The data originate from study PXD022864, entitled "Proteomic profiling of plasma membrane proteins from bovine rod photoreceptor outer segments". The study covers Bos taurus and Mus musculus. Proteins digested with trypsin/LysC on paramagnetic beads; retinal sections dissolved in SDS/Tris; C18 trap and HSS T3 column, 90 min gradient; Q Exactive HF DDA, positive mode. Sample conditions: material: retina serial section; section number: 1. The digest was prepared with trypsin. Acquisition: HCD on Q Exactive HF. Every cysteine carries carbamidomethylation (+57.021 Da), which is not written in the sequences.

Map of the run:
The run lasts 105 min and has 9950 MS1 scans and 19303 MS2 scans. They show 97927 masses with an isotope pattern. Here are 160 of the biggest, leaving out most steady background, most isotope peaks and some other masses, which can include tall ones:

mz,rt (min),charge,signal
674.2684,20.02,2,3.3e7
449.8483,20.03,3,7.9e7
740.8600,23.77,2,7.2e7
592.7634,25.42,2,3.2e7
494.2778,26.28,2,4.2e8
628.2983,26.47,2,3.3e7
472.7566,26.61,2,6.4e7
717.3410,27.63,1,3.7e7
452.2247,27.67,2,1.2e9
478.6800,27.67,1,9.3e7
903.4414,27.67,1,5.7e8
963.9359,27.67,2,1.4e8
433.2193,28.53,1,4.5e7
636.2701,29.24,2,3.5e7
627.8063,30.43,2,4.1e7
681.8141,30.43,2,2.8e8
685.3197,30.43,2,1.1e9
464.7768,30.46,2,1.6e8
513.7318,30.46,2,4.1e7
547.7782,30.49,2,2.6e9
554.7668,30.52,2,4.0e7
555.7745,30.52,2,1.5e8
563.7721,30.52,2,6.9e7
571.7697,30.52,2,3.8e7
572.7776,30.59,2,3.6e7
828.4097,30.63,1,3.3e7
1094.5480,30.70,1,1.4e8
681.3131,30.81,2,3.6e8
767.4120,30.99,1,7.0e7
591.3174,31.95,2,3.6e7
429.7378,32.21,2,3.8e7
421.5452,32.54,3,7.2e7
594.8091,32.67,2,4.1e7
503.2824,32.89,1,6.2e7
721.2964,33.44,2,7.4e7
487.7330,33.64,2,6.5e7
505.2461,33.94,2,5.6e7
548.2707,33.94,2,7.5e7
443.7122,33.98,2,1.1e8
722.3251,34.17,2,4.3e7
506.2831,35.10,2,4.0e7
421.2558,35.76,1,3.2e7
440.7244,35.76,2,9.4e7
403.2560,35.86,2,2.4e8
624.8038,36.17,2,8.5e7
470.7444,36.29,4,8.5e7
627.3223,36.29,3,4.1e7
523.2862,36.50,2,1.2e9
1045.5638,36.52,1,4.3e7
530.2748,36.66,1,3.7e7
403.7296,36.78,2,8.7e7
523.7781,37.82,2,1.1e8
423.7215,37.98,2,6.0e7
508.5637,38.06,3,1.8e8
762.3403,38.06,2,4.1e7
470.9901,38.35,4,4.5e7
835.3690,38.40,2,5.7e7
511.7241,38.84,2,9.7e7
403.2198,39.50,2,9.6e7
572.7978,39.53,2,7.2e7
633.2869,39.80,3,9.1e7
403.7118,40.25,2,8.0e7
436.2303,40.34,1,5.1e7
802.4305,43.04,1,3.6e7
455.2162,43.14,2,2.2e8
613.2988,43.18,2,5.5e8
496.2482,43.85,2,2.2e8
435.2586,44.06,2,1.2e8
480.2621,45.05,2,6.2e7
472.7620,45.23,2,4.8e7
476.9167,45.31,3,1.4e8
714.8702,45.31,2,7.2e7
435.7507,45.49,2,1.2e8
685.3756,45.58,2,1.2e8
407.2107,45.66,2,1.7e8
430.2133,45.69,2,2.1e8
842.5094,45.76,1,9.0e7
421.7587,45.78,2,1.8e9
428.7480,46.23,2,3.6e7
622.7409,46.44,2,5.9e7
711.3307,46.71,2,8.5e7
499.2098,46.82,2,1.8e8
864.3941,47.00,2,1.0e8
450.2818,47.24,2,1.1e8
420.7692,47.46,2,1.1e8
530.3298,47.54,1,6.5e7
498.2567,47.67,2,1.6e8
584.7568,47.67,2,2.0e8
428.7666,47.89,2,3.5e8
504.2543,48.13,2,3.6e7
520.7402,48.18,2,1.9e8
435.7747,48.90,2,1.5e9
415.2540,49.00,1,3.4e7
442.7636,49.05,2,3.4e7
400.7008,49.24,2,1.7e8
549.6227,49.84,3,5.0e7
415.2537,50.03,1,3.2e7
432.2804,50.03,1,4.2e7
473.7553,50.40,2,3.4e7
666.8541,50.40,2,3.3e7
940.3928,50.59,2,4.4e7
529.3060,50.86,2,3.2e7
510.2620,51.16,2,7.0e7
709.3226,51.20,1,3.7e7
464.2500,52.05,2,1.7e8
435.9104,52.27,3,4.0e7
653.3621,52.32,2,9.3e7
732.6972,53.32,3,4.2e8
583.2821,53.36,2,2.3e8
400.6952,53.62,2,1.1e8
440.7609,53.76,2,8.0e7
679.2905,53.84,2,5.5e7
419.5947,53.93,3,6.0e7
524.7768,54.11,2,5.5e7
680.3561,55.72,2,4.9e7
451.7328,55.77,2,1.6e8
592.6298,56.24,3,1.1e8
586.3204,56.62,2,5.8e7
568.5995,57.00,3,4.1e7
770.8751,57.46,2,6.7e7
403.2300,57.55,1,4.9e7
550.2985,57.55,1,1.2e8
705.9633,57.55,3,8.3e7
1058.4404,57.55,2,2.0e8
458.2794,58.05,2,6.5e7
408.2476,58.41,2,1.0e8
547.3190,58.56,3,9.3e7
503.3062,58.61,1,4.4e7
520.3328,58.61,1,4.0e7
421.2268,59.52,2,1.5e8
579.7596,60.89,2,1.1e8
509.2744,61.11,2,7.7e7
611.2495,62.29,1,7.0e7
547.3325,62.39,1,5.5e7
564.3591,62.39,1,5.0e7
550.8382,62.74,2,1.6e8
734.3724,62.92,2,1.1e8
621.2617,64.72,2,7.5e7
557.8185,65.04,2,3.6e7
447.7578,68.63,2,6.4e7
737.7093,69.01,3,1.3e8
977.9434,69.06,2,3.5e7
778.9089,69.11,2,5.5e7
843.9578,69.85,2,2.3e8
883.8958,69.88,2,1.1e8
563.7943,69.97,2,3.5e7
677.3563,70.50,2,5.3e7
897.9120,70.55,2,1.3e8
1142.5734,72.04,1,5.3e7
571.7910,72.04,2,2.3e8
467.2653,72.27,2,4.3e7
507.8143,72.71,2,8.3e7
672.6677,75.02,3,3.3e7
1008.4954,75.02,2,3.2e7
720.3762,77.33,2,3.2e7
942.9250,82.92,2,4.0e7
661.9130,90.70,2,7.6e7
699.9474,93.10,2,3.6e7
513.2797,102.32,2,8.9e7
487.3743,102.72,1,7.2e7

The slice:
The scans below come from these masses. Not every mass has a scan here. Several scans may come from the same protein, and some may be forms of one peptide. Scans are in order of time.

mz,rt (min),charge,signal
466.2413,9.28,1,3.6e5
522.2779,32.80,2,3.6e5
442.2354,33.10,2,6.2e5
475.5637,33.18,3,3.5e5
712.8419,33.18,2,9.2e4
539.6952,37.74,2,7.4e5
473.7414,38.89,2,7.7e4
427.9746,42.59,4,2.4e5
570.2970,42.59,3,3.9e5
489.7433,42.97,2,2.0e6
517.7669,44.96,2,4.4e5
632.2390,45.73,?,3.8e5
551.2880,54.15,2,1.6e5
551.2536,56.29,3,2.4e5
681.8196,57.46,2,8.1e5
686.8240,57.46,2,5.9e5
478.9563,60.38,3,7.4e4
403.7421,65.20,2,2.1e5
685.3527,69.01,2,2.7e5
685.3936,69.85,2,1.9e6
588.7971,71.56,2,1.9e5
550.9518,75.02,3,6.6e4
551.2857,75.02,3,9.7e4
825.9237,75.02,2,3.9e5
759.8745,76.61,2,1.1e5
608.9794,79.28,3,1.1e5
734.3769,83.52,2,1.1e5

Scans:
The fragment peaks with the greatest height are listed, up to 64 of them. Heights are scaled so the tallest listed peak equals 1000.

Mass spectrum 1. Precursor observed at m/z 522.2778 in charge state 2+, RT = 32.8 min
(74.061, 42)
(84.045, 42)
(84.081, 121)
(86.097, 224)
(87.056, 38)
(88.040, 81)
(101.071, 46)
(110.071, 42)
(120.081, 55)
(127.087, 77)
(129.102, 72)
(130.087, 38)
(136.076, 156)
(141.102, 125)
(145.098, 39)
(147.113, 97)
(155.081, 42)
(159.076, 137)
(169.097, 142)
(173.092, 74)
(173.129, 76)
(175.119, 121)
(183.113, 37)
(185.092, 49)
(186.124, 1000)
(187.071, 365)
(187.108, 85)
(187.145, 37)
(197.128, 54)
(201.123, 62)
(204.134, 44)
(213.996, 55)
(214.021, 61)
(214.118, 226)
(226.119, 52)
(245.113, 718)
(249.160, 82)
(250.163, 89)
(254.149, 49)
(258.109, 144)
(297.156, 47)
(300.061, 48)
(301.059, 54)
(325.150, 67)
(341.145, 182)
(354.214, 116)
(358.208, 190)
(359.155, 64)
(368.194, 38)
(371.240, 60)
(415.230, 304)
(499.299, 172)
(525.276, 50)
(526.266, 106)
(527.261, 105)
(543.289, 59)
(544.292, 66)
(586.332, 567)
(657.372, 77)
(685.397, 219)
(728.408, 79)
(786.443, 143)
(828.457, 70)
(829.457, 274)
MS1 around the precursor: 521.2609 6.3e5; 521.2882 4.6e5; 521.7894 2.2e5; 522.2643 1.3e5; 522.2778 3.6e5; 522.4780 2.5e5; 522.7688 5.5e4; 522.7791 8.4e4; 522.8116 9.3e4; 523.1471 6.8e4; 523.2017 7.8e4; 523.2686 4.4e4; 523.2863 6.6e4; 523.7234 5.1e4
Assignments:
- y6, 586.332
- b2, 187.071
- y7, 685.397
- b4-H2O, 341.145
- y5, 499.299
- b3, 258.109
- y8, 786.443
- a2, 159.076
- y1, 175.119
- y3-NH3, 354.214
- a1, 88.040
- b4, 359.155
- y3, 371.240
- internal-GAP, 226.119
- imm T, 74.061
Possible peptides:
1) DAATVSGAPVR [confident, 99%]
From: Retinitis pigmentosa 1-like 1 protein (Rp1l1, Q8CGM2)
Probable co-eluting peptide: NVTAIQGPGGK/2 at m/z 521.29, with y1 147.113, y2 204.134, b2 214.118, y4 358.208, y5 415.230, y6 543.289, y9 828.457

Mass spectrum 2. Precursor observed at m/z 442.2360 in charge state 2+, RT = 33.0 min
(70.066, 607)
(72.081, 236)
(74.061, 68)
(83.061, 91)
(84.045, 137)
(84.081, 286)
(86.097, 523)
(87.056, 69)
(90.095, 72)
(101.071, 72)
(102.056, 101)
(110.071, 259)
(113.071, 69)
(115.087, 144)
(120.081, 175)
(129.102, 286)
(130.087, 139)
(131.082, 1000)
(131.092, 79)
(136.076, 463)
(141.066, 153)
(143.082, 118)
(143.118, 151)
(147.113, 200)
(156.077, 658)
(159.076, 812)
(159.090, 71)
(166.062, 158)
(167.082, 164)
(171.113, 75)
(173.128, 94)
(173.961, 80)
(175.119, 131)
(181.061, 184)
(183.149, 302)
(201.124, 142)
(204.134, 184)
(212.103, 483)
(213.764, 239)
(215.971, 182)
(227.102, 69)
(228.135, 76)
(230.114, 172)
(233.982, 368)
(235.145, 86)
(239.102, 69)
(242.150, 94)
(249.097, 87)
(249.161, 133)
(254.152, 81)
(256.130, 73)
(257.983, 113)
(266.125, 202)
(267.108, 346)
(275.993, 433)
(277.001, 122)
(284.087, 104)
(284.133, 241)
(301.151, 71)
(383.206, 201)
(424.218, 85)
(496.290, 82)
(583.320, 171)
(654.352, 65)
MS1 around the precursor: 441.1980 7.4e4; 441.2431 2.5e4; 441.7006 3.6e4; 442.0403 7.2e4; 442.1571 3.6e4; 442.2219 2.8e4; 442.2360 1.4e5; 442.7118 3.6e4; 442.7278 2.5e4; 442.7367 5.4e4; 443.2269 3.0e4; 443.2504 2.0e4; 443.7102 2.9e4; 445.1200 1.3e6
Assignments:
- a2, 131.082
- b2, 159.076
- y1, 156.077
- imm L/I, 86.097
- b3-H2O, 212.103
- y2-NH3, 267.108
- imm H, 110.071
- y2, 284.133
- imm V, 72.081
- y2-H2O, 266.125
- y3, 383.206
- b3, 230.114
- y5, 583.320
- b2-H2O, 141.066
- internal-AA-CO, 115.087
- internal-SL, 201.124
- imm Q-NH3, 84.045
- internal-AA, 143.082
- internal-SL-CO, 173.128
- y4, 496.290
- internal-VQ, 228.135
- imm Q, 101.071
- b4, 301.151
- y6, 654.352
Possible peptides:
1) ASAASLVQH [confident, 99%]
From: Retinal guanylyl cyclase 2 (Gucy2f, Q5SDA5)

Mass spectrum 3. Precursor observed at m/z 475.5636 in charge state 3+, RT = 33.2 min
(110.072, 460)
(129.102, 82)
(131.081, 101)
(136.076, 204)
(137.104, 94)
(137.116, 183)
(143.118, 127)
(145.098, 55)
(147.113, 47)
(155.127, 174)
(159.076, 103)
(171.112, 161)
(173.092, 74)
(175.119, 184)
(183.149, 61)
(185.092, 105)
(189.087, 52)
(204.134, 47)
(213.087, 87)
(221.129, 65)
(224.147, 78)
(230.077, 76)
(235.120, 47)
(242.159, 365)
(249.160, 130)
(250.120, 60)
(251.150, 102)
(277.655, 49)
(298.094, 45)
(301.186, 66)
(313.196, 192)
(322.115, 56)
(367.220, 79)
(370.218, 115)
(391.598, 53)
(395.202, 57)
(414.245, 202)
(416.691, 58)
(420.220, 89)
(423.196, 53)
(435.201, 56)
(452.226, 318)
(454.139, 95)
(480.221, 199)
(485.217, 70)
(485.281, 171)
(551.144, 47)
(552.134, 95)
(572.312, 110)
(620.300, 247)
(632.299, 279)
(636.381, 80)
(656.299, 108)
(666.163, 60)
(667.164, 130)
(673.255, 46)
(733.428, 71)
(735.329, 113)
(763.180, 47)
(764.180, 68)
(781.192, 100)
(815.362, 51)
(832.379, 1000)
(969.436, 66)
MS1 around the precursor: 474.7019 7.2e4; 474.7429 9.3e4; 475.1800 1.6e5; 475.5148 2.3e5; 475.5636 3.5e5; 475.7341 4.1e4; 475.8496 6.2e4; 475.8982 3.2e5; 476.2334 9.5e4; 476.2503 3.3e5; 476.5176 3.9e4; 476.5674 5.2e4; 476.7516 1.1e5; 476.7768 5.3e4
Assignments:
- y8, 832.379
- imm H, 110.072
- y6, 620.300
- y1, 175.119
- b2, 171.112
- a2, 143.118
- y7, 735.329
- y13 2+, 656.299
- internal-GGD, 230.077
- y9 2+, 485.217
- y9, 969.436
- y8 2+, 416.691
- internal-GDLH, 423.196
Possible peptides:
1) LGGDLHPDATSGER [confident, 99%]
From: Retinitis pigmentosa 1-like 1 protein (Rp1l1, Q8CGM2)

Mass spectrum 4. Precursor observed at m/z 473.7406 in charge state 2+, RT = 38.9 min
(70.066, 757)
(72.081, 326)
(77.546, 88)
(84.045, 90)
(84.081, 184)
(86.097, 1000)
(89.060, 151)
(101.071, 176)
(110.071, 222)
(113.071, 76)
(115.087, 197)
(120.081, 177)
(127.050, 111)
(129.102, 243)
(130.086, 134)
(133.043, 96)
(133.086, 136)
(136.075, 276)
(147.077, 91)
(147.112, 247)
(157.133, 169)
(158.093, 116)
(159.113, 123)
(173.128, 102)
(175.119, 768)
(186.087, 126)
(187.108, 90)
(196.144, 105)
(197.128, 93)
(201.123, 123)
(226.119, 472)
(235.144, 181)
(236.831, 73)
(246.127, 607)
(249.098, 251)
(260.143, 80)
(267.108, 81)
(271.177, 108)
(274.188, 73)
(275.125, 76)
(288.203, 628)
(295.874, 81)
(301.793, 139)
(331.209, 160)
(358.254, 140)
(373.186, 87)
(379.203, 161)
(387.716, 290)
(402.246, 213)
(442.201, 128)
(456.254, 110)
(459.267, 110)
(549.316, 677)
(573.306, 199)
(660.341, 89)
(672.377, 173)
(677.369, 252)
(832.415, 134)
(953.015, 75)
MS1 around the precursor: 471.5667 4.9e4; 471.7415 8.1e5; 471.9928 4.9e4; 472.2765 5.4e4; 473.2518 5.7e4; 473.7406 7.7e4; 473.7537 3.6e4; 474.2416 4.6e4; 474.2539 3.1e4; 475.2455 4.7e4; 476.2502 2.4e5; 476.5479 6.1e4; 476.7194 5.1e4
Assignments:
- y1, 175.119
- imm P, 70.066
- y5, 549.316
- imm V, 72.081
- y7 2+, 387.716
- y6, 677.369
- y4, 402.246
- imm F, 120.081
- imm Q, 101.071
- y7-NH3 2+, 379.203
- y3, 331.209
- y1-NH3, 158.093
- imm Q-NH3, 84.045
- y6-NH3, 660.341
- internal-PQF, 373.186
- y2, 274.188
Possible peptides:
1) GDPQFAGVR [confident, 99%]
From: Retinitis pigmentosa 1-like 1 protein (Rp1l1, Q8CGM2)

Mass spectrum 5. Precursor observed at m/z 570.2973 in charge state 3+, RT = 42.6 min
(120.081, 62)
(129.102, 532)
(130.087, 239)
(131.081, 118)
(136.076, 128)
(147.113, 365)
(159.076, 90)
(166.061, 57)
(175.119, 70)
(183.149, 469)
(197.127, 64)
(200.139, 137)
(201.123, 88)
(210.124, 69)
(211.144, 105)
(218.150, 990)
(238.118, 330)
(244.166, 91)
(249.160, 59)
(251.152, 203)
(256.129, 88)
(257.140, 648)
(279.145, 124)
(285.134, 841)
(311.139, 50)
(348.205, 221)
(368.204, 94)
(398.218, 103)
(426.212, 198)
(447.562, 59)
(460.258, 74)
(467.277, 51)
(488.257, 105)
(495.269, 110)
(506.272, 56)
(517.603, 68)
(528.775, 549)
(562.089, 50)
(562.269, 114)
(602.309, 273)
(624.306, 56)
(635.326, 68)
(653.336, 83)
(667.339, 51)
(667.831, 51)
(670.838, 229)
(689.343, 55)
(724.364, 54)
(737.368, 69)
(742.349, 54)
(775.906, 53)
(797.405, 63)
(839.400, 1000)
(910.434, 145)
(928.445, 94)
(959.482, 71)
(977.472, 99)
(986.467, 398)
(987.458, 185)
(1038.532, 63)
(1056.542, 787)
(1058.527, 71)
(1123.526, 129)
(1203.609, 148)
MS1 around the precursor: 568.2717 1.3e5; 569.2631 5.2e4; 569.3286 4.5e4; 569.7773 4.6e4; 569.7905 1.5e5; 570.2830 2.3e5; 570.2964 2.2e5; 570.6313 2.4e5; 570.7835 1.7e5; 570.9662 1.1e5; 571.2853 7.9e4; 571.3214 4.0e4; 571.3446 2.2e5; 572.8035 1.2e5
Assignments:
- y2, 218.150
- internal-HF, 285.134
- y11, 1056.542
- internal-HF-CO, 257.140
- y11 2+, 528.775
- y1-H2O, 129.102
- internal-PI-CO, 183.149
- y1, 147.113
- b3-H2O, 238.118
- y12 2+, 602.309
- y1-NH3, 130.087
- y13 2+, 670.838
- internal-PIH, 348.205
- internal-IH, 251.152
- y12, 1203.609
- y2-H2O, 200.139
- a2, 131.081
- internal-PIHF, 495.269
- internal-PI, 211.144
- b5-H2O, 488.257
- internal-IHF, 398.218
- internal-PGGR, 368.204
- b2, 159.076
- y2-NH3, 201.123
- b3, 256.129
- b6, 653.336
- y10, 959.482
- b15-H2O 2+, 737.368
- b6-H2O, 635.326
- y15 3+, 517.603
- y11-H2O, 1038.532
- imm F, 120.081
- b5, 506.272
- y7, 689.343
- y15 2+, 775.906
Possible peptides:
1) GTPIHFPGGRPTSADAK [confident, 99%]
From: Retinal guanylyl cyclase 2 (Gucy2f, Q5SDA5)

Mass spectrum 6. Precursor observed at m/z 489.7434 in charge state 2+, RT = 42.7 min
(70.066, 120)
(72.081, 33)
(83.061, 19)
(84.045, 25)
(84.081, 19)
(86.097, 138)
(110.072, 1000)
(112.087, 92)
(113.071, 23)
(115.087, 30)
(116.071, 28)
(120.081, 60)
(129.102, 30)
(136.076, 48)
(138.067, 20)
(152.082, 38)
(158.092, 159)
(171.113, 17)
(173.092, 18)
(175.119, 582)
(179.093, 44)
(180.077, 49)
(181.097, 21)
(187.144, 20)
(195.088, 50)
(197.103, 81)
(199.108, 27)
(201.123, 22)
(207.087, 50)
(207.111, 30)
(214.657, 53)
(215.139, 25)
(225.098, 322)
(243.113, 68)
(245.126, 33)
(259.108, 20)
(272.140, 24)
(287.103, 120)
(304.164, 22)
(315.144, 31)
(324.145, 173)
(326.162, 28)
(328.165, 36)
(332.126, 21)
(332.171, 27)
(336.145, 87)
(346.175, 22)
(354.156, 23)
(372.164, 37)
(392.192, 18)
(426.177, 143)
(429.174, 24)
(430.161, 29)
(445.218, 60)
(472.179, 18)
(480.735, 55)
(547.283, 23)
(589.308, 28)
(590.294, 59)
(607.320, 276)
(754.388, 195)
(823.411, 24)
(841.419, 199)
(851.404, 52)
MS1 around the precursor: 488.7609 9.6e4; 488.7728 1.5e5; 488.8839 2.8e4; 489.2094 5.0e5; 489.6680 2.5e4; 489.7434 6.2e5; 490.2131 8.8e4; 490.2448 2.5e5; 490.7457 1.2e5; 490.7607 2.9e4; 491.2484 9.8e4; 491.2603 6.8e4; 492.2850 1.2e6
Assignments:
- imm H, 110.072
- y1, 175.119
- b2, 225.098
- y5, 607.320
- y7, 841.419
- y6, 754.388
- y1-NH3, 158.092
- imm P, 70.066
- imm R-NH3, 112.087
- a2, 197.103
- imm F, 120.081
- y5-NH3, 590.294
- precursor-H2O 2+, 480.735
- b2-H2O, 207.087
- b3, 372.164
- internal-FPT-H2O, 328.165
- y2-NH3, 245.126
- y5-H2O, 589.308
- internal-PT, 199.108
- y7-H2O, 823.411
- b3-H2O, 354.156
- y5 2+, 304.164
- internal-FPT, 346.175
- internal-PT-H2O, 181.097
- y3-NH3, 392.192
- internal-PT-CO, 171.113
Possible peptides:
1) HSFPTFSR [confident, 99%]
From: Retinal guanylyl cyclase 2 (Gucy2f, Q5SDA5)

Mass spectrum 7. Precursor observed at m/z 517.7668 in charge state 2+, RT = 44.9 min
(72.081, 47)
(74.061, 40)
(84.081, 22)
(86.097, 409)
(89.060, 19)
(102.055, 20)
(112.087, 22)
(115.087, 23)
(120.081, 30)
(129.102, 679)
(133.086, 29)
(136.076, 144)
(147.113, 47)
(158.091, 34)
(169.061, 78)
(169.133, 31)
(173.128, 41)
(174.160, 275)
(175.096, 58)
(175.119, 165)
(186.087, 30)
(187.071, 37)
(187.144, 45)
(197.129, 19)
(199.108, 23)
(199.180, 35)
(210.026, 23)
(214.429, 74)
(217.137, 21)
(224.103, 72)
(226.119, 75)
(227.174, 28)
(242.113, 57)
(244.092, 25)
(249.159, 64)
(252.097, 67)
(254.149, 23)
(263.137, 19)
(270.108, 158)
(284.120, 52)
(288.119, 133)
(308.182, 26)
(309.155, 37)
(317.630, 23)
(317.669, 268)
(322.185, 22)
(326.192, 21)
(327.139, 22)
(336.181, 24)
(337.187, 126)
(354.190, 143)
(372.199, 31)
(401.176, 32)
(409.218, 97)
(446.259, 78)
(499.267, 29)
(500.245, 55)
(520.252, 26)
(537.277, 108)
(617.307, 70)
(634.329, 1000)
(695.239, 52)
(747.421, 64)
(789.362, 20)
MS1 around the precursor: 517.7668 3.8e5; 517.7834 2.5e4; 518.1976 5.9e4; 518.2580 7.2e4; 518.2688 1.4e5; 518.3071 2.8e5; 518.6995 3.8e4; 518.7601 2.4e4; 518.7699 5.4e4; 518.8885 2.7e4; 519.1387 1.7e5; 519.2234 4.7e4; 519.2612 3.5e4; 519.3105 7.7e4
Assignments:
- y5, 634.329
- imm L/I, 86.097
- y5 2+, 317.669
- y1, 175.119
- b3-H2O, 270.108
- b3, 288.119
- y4, 537.277
- y3, 409.218
- b2-H2O, 169.061
- internal-PQ, 226.119
- y5-NH3, 617.307
- imm T, 74.061
- y5-NH3 2+, 309.155
- b2, 187.071
- y1-NH3, 158.091
- imm F, 120.081
- y4-NH3, 520.252
- y2, 322.185
- imm R-NH3, 112.087
- a1, 102.055
Possible peptides:
1) EGTLPQSFR [confident, 99%]
From: Retinitis pigmentosa 1-like 1 protein (Rp1l1, Q8CGM2)

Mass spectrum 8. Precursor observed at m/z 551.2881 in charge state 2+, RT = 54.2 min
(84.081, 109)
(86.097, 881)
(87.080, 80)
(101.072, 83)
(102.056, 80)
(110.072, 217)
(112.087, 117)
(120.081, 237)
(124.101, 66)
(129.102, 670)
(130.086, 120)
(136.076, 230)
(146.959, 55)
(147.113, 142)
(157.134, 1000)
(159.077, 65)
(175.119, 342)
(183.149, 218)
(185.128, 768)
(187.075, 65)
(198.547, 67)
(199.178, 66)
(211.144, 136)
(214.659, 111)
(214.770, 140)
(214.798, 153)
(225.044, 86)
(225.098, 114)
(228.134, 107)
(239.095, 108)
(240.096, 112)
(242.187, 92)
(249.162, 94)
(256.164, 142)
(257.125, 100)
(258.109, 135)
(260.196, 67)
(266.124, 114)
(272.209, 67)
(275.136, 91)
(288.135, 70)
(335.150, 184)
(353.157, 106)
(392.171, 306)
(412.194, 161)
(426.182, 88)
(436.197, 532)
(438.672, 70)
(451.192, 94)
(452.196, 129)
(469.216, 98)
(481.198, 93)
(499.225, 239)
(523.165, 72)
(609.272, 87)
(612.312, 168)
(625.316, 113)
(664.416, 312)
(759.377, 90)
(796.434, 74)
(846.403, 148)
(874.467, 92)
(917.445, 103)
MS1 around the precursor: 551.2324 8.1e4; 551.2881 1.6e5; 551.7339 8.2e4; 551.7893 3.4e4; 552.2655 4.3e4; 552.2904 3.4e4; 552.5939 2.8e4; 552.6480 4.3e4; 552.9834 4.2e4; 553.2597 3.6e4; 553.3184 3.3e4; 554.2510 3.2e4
Assignments:
- a2, 157.134
- imm L/I, 86.097
- b2, 185.128
- y4, 499.225
- imm F, 120.081
- imm H, 110.072
- y5, 612.312
- y3, 412.194
- y7, 846.403
- b3, 256.164
- y2-NH3, 258.109
- internal-SHQ, 353.157
- y8, 917.445
- y2-H2O, 257.125
- y2, 275.136
- y6, 759.377
- imm Q, 101.072
Possible peptides:
1) ALASFISHQQ [confident, 99%]
From: Retinal guanylyl cyclase 2 (Gucy2f, Q5SDA5)

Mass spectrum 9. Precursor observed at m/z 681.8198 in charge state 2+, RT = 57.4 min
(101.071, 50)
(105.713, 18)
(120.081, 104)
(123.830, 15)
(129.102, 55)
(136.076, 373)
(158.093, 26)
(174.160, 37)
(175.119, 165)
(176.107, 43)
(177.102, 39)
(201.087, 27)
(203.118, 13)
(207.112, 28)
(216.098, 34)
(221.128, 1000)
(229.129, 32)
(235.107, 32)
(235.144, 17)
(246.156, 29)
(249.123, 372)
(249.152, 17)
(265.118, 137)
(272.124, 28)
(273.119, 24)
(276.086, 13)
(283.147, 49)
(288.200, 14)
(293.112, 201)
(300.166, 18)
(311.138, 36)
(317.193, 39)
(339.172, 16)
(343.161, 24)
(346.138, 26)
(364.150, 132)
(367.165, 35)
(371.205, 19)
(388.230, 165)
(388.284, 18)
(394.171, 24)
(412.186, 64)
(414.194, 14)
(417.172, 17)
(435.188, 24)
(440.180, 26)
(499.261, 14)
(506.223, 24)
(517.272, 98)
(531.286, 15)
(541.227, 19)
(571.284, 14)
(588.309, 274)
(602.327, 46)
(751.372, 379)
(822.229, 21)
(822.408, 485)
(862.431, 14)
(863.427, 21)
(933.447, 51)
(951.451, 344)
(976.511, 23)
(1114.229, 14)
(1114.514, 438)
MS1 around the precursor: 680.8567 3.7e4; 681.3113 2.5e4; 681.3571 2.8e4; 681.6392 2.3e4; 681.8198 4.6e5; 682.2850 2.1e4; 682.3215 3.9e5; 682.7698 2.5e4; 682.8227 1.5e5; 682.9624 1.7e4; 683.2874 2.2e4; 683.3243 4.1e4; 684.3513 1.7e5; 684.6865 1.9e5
Assignments:
- a2, 221.128
- y8, 822.408
- y10, 1114.514
- y7, 751.372
- imm Y, 136.076
- b2, 249.123
- y9, 951.451
- y6, 588.309
- internal-YE, 293.112
- y4, 388.230
- y1, 175.119
- internal-YE-CO, 265.118
- internal-YEA, 364.150
- imm F, 120.081
- y5, 517.272
- b3, 412.186
- y9-H2O, 933.447
- y3, 317.193
- internal-FY, 311.138
- y2-NH3, 229.129
- internal-AY, 235.107
- y2, 246.156
- internal-AEA, 272.124
- internal-AY-CO, 207.112
- internal-EA, 201.087
- internal-YEA-H2O, 346.138
- internal-FYE, 440.180
- y1-NH3, 158.093
- b3-H2O, 394.171
- internal-EAYA, 435.188
- internal-AEAA, 343.161
- b4, 541.227
- y4-NH3, 371.205
- y3-NH3, 300.166
- y5-H2O, 499.261
- y6-NH3, 571.284
Possible peptides:
1) TFYEAYAEAAAR [confident, 99%]
From: Retinal guanylyl cyclase 2 (Gucy2f, Q5SDA5)

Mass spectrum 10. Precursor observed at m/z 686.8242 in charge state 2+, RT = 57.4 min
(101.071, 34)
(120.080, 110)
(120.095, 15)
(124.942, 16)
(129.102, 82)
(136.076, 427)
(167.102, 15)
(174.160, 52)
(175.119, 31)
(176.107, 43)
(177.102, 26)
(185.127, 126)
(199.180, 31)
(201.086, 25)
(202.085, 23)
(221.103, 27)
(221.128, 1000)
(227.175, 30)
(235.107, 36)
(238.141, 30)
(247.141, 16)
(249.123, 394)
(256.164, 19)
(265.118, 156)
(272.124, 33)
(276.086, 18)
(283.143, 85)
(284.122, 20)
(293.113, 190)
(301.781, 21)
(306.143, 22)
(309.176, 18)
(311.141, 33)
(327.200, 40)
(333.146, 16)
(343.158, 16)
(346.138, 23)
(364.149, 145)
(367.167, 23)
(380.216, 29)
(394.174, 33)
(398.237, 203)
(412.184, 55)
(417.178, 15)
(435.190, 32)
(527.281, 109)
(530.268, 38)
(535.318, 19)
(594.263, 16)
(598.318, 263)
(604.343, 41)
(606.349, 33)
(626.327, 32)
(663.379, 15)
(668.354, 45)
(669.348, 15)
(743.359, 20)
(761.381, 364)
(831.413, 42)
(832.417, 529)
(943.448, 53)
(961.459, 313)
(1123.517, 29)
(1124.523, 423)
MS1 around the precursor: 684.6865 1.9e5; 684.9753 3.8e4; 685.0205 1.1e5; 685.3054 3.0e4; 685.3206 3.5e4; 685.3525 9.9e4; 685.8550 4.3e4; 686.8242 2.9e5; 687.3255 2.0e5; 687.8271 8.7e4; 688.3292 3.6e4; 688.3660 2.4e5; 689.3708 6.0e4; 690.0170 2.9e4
Against scan 9, this peptide measures about 10.01 Da heavier. Recurring here: scan 9's b2 and b3. Moved by the same mass: scan 9's y1 to 185.127, y2 to 256.164, y3 to 327.200, y4 to 398.237, y5 to 527.281.
Assignments:
- a2, 221.128
- y8, 832.417
- imm Y, 136.076
- y10, 1124.523
- b2, 249.123
- y7, 761.381
- y9, 961.459
- y6, 598.318
- y4, 398.237
- internal-YE, 293.113
- internal-YE-CO, 265.118
- internal-YEA, 364.149
- y1, 185.127
- imm F, 120.080
- y5, 527.281
- internal-FY-CO, 283.143
- b3, 412.184
- y9-H2O, 943.448
- y3, 327.200
- internal-AY, 235.107
- internal-AEA, 272.124
- b3-H2O, 394.174
- internal-FY, 311.141
- internal-EAYA, 435.190
- internal-EA, 201.086
- internal-YEA-H2O, 346.138
- internal-AYA, 306.143
- y2, 256.164
- internal-AEAA, 343.158
Possible peptides:
1) TFYEAYAEAAAR(+10) [confident, 99%]
From: Retinal guanylyl cyclase 2 (Gucy2f, Q5SDA5)

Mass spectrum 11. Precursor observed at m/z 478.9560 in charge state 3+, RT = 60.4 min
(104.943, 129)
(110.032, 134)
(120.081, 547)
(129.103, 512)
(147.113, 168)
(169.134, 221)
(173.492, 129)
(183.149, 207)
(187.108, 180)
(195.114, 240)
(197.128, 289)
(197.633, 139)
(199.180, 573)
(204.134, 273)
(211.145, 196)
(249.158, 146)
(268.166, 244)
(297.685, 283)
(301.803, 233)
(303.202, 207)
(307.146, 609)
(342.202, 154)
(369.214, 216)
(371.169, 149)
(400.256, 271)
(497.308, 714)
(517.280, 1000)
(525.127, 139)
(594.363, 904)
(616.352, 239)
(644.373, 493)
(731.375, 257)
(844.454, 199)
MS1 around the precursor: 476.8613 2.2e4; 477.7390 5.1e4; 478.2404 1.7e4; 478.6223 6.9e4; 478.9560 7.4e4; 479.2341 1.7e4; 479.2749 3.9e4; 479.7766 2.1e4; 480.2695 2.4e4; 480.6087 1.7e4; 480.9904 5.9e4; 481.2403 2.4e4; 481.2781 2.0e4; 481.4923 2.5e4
Assignments:
- y6, 594.363
- y5, 497.308
- imm F, 120.081
- y1-H2O, 129.103
- b6, 644.373
- internal-PV, 197.128
- y6 2+, 297.685
- y2, 204.134
- y4, 400.256
- internal-PP, 195.114
- internal-PV-CO, 169.134
- y3, 303.202
- internal-PL-CO, 183.149
- internal-PL, 211.145
- y2-NH3, 187.108
- y1, 147.113
- y5 2+, 249.158
Possible peptides:
1) GFTKPLPVPPPVGK picked at isotope +1 [confident, 99%]
From: Retinal guanylyl cyclase 2 (Gucy2f, Q5SDA5)

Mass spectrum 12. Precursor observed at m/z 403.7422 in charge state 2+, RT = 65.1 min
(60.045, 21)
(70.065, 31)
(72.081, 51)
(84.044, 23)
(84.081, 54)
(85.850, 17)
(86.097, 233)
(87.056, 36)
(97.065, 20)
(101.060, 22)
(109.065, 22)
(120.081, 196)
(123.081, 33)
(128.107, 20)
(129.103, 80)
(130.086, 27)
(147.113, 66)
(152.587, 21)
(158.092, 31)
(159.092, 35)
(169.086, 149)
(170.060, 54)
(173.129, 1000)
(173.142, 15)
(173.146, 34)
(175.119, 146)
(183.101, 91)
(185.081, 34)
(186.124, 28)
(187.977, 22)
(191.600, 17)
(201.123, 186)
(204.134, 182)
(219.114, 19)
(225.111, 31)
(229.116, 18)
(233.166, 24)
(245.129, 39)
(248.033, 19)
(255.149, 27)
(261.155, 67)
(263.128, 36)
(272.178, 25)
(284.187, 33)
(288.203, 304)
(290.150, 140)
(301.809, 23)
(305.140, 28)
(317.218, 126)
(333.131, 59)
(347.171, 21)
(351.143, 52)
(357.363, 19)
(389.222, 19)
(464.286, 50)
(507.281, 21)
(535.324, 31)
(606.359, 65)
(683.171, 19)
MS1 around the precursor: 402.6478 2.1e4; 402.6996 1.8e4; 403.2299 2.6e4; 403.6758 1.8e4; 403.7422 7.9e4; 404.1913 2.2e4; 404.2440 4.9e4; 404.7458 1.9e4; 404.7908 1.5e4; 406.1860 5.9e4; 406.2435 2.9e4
Assignments:
- a2, 173.129
- imm L/I, 86.097
- imm F, 120.081
- b2, 201.123
- y2, 204.134
- internal-AAF, 290.150
- y3, 317.218
- y1-H2O, 129.103
- y1, 147.113
- y6, 606.359
- imm K-NH3, 84.081
- y4, 464.286
- y5, 535.324
- y2-H2O, 186.124
- y1-NH3, 130.086
- a1, 60.045
- internal-AF, 219.114
Possible peptides:
1) SLAAFLGK [confident, 99%]
From: Retinitis pigmentosa 1-like 1 protein (Rp1l1, Q8CGM2)

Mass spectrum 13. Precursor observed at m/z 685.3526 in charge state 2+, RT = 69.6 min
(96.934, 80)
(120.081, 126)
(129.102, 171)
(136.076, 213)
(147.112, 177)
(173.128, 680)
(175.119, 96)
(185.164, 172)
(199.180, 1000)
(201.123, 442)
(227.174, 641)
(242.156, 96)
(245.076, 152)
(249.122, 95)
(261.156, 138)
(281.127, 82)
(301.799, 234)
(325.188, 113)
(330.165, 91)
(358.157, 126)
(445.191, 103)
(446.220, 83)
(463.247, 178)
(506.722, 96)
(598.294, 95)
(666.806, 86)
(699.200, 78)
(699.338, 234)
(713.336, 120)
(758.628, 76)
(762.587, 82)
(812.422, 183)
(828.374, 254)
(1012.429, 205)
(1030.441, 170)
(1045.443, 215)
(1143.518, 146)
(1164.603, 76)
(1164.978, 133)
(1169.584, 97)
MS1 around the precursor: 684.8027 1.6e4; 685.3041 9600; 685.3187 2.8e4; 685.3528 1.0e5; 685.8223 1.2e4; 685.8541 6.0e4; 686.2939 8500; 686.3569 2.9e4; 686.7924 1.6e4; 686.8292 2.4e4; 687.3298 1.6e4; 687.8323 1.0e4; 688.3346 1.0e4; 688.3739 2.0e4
Assignments:
- a2, 173.128
- b2, 201.123
- y6, 699.338
- y7, 812.422
- b4, 445.191
- y10, 1169.584
- y5, 598.294
- b3, 330.165
Possible peptides:
1) SLEDILTNDDVK(+8) [confident, 99%]
From: Retinal guanylyl cyclase 2 (Gucy2f, Q5SDA5)

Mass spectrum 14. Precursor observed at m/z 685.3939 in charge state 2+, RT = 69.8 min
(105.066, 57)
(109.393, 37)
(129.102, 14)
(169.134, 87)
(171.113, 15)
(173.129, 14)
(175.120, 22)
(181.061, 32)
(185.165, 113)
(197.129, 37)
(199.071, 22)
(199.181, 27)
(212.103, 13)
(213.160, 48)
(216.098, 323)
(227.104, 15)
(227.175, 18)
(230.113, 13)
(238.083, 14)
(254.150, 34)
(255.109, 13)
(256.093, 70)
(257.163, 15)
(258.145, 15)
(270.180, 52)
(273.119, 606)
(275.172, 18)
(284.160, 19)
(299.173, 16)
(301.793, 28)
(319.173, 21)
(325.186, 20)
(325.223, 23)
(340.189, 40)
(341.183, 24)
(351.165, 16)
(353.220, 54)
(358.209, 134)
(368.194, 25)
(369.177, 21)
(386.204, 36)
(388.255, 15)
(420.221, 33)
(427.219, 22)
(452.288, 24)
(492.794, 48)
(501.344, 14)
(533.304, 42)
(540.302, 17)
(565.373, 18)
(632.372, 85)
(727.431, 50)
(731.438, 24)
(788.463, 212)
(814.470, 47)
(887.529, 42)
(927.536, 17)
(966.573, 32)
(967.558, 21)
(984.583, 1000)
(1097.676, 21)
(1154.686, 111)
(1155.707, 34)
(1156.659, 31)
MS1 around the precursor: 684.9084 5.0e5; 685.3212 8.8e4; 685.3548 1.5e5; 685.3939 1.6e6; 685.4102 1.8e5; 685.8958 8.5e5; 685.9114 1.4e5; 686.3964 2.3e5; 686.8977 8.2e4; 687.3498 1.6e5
Assignments:
- y10, 984.583
- b3, 273.119
- b2, 216.098
- y8, 788.463
- a4, 358.209
- y12, 1154.686
- internal-PV-CO, 169.134
- y6, 632.372
- b3-NH3, 256.093
- internal-PVGV, 353.220
- y10 2+, 492.794
- y5, 533.304
- y9, 887.529
- internal-PV, 197.129
- b4, 386.204
- internal-PVG, 254.150
- y4, 420.221
- y10-H2O, 966.573
- b4-H2O, 368.194
- y7, 731.438
- internal-PVGVV, 452.288
- b2-NH3, 199.071
- y1, 175.120
- y3, 319.173
- y10-NH3, 967.558
- b4-NH3, 369.177
- y11, 1097.676
- internal-PVGVVL, 565.373
- internal-QGL, 299.173
- internal-GL, 171.113
- b3-H2O, 255.109
Possible peptides:
1) SQGLPVGVVLTSGR [confident, 99%]
From: Retinal guanylyl cyclase 2 (Gucy2f, Q5SDA5)
Probable co-eluting peptide: VLGATLSPELIQK/2 at m/z 684.91, with b2 213.160, b3 270.180, y2 275.172, y3 388.255, y6 727.431, y7 814.470, y11 1156.659

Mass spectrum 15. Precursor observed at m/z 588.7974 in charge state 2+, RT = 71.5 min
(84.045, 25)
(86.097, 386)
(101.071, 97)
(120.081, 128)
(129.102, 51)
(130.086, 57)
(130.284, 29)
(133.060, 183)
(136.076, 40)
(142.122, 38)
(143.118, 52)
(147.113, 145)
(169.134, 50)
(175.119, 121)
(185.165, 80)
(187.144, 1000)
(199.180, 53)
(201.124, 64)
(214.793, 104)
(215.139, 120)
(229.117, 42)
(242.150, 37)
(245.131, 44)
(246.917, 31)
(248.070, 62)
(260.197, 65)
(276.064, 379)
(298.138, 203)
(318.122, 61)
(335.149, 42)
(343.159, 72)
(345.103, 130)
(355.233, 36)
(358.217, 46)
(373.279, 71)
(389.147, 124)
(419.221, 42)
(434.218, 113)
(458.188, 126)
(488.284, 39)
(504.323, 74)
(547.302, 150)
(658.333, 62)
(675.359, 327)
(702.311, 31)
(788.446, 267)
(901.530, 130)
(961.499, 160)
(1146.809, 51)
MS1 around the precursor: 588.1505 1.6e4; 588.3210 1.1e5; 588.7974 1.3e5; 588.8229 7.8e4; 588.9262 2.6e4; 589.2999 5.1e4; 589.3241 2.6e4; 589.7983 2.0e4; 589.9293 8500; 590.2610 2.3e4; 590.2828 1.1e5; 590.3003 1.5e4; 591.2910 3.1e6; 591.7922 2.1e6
Assignments:
- imm L/I, 86.097
- b2, 276.064
- y5, 675.359
- y6, 788.446
- y4, 547.302
- y7, 901.530
- b3, 389.147
- y1, 175.119
- y3, 434.218
- imm Q, 101.071
- y5-NH3, 658.333
- a2, 248.070
- y2-NH3, 318.122
- y2, 335.149
- internal-LLQ, 355.233
- imm Q-NH3, 84.045
Possible peptides:
1) DCLLQIVCR [confident, 99%]
From: Pleckstrin homology domain-containing family B member 2 (Plekhb2, Q9QZC7)

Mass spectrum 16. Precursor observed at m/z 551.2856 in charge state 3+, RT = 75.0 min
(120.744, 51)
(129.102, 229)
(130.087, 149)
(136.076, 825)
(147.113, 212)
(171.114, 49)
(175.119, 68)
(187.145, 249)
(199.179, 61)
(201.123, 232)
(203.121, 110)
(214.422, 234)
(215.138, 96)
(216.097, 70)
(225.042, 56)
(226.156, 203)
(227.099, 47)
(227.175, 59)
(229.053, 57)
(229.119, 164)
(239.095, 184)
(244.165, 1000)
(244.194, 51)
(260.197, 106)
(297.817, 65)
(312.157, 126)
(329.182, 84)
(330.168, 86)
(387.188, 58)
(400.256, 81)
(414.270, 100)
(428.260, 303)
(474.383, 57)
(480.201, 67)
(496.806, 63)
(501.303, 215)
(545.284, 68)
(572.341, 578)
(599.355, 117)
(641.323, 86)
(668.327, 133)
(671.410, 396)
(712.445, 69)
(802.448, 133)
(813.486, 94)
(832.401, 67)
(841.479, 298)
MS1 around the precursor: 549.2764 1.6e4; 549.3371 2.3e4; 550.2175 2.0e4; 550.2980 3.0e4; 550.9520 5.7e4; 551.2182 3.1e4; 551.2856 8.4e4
Assignments:
- y2, 244.165
- imm Y, 136.076
- y6, 572.341
- y7, 671.410
- internal-TI-CO, 187.145
- a2, 201.123
- y1-H2O, 129.102
- y5, 501.303
- y1, 147.113
- y2-H2O, 226.156
- b2, 229.119
- y1-NH3, 130.087
- b7-H2O, 668.327
- y8, 802.448
- b3-H2O, 312.157
- y4, 414.270
- internal-TI, 215.138
- b3, 330.168
- internal-ASGL, 329.182
- internal-ASG, 216.097
- internal-TIGD, 387.188
- internal-IG, 171.114
Possible peptides:
1) VETIGDAYMVASGLPK picked at isotope +1 [confident, 99%]
From: Retinal guanylyl cyclase 2 (Gucy2f, Q5SDA5)

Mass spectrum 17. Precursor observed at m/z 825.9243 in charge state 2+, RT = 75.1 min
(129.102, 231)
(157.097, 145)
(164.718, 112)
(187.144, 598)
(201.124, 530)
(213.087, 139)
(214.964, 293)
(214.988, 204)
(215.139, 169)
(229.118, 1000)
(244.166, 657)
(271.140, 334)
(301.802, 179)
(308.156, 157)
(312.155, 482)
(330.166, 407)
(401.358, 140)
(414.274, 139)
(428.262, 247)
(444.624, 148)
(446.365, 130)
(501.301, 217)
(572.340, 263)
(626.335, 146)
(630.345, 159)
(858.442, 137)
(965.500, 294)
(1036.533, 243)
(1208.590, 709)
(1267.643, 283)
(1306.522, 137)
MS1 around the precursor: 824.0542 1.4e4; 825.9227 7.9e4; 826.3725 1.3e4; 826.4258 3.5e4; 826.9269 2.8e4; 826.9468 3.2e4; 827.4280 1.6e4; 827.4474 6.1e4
Assignments:
- b2, 229.118
- y12, 1208.590
- y2, 244.166
- internal-TI-CO, 187.144
- a2, 201.124
- b3-H2O, 312.155
- b3, 330.166
- y9, 965.500
- y6, 572.340
- y10, 1036.533
- y1-H2O, 129.102
- y5, 501.301
- internal-TI, 215.139
- y4, 414.274
Possible peptides:
1) VETIGDAYMVASGLPK [confident, 99%]
From: Retinal guanylyl cyclase 2 (Gucy2f, Q5SDA5)

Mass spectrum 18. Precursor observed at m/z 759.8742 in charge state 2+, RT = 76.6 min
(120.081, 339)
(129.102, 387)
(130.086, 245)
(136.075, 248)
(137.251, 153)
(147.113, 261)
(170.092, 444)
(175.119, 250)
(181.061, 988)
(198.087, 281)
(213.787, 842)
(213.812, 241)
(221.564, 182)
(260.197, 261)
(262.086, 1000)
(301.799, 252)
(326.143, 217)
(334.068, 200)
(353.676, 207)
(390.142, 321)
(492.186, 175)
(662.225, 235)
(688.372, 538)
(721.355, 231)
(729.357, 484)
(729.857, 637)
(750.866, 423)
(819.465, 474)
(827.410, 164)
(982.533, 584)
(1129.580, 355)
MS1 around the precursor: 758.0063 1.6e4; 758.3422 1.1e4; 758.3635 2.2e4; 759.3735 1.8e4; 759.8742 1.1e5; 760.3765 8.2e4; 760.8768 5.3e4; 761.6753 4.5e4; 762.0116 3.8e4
Assignments:
- b2, 262.086
- y8, 982.533
- y7, 819.465
- precursor-H2O 2+, 750.866
- y1-H2O, 129.102
- imm F, 120.081
- b3, 390.142
- b2-CH4SO, 198.087
- y1, 147.113
- y2, 260.197
- imm Y, 136.075
- y1-NH3, 130.086
- b3-CH4SO, 326.143
Possible peptides:
1) NM(ox)QFYGFNQLIK [confident, 99%]
From: Retinal guanylyl cyclase 2 (Gucy2f, Q5SDA5)

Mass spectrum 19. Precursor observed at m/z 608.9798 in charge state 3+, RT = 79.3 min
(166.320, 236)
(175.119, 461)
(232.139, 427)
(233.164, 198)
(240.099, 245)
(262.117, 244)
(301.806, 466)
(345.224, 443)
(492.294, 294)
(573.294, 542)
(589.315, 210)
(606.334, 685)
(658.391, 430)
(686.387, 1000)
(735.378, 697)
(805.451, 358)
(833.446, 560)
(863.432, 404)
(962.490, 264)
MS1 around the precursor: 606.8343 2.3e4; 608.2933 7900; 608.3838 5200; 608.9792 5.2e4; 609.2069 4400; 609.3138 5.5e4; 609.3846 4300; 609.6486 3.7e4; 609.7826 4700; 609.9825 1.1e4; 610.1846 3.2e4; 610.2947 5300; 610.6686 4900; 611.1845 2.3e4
Assignments:
- b6, 686.387
- y6, 735.378
- y5, 606.334
- b7, 833.446
- b5, 573.294
- y1, 175.119
- y3, 345.224
- a6, 658.391
- y2, 232.139
- y7, 863.432
- a7, 805.451
- y4, 492.294
- b8, 962.490
- internal-NF, 262.117
- y5-NH3, 589.315
Possible peptides:
1) DSRLTIFEQENFLGR [confident, 99%]
From: Beta-crystallin A4 (Cryba4, Q9JJV0)

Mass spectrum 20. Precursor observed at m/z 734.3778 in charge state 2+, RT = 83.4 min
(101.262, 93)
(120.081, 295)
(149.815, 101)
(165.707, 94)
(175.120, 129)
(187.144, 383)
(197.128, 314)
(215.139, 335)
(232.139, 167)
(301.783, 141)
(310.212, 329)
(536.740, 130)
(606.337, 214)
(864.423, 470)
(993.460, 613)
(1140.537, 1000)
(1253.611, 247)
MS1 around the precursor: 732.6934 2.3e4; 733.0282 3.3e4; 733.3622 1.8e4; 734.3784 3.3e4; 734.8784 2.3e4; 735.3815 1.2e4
Compared with scan 19, the neutral mass is about 357.18 Da lighter. Shared peaks include scan 19's y1, y2 and y5.
Assignments:
- y9, 1140.537
- y8, 993.460
- y7, 864.423
- a2, 187.144
- b2, 215.139
- b3-H2O, 310.212
- b2-H2O, 197.128
- imm F, 120.081
- y10, 1253.611
- y5, 606.337
- y2, 232.139
- y1, 175.120
Possible peptides:
1) LTIFEQ(deam)ENFLGR [fairly confident, 95%]
From: Beta-crystallin A4 (Cryba4, Q9JJV0)

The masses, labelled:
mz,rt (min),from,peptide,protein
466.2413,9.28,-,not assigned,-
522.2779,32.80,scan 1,DAATVSGAPVR,Rp1l1
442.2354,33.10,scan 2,ASAASLVQH,Gucy2f
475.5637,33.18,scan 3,LGGDLHPDATSGER,Rp1l1
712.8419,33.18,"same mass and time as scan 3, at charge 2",LGGDLHPDATSGER,Rp1l1
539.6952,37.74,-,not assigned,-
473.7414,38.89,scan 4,GDPQFAGVR,Rp1l1
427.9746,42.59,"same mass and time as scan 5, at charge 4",GTPIHFPGGRPTSADAK,Gucy2f
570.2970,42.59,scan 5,GTPIHFPGGRPTSADAK,Gucy2f
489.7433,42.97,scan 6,HSFPTFSR,Gucy2f
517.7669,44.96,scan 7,EGTLPQSFR,Rp1l1
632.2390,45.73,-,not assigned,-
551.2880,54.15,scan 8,ALASFISHQQ,Gucy2f
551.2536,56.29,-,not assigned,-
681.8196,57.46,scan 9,TFYEAYAEAAAR,Gucy2f
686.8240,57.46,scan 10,TFYEAYAEAAAR(+10),Gucy2f
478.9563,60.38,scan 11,GFTKPLPVPPPVGK picked at isotope +1,Gucy2f
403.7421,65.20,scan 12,SLAAFLGK,Rp1l1
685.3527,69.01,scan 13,SLEDILTNDDVK(+8),Gucy2f
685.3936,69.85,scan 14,SQGLPVGVVLTSGR,Gucy2f
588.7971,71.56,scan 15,DCLLQIVCR,Plekhb2
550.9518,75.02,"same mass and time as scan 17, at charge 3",VETIGDAYMVASGLPK,Gucy2f
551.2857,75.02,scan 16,VETIGDAYMVASGLPK picked at isotope +1,Gucy2f
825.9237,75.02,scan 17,VETIGDAYMVASGLPK,Gucy2f
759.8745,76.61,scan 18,NM(ox)QFYGFNQLIK,Gucy2f
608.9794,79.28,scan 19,DSRLTIFEQENFLGR,Cryba4
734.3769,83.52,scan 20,LTIFEQ(deam)ENFLGR,Cryba4

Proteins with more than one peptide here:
- Scans 1, 3, 4, 7 and 12: 5 peptides of Retinitis pigmentosa 1-like 1 protein (Rp1l1, Q8CGM2). These scans cover residues 50-58, 185-192, 1006-1019, 1548-1558 and 1672-1680 of its 1859 residues.
- Scans 2, 5, 6, 8, 9, 10, 11, 13, 14, 16, 17 and 18: 10 peptides of Retinal guanylyl cyclase 2 (Gucy2f, Q5SDA5). These scans cover residues 109-118, 160-167, 211-224, 322-333, 373-381, 384-395, 435-451, 630-641, 928-943 and 1065-1078 of its 1108 residues.
- Scans 19 and 20: 2 peptides of Beta-crystallin A4 (Cryba4, Q9JJV0). These scans cover residues 104-118 of its 196 residues.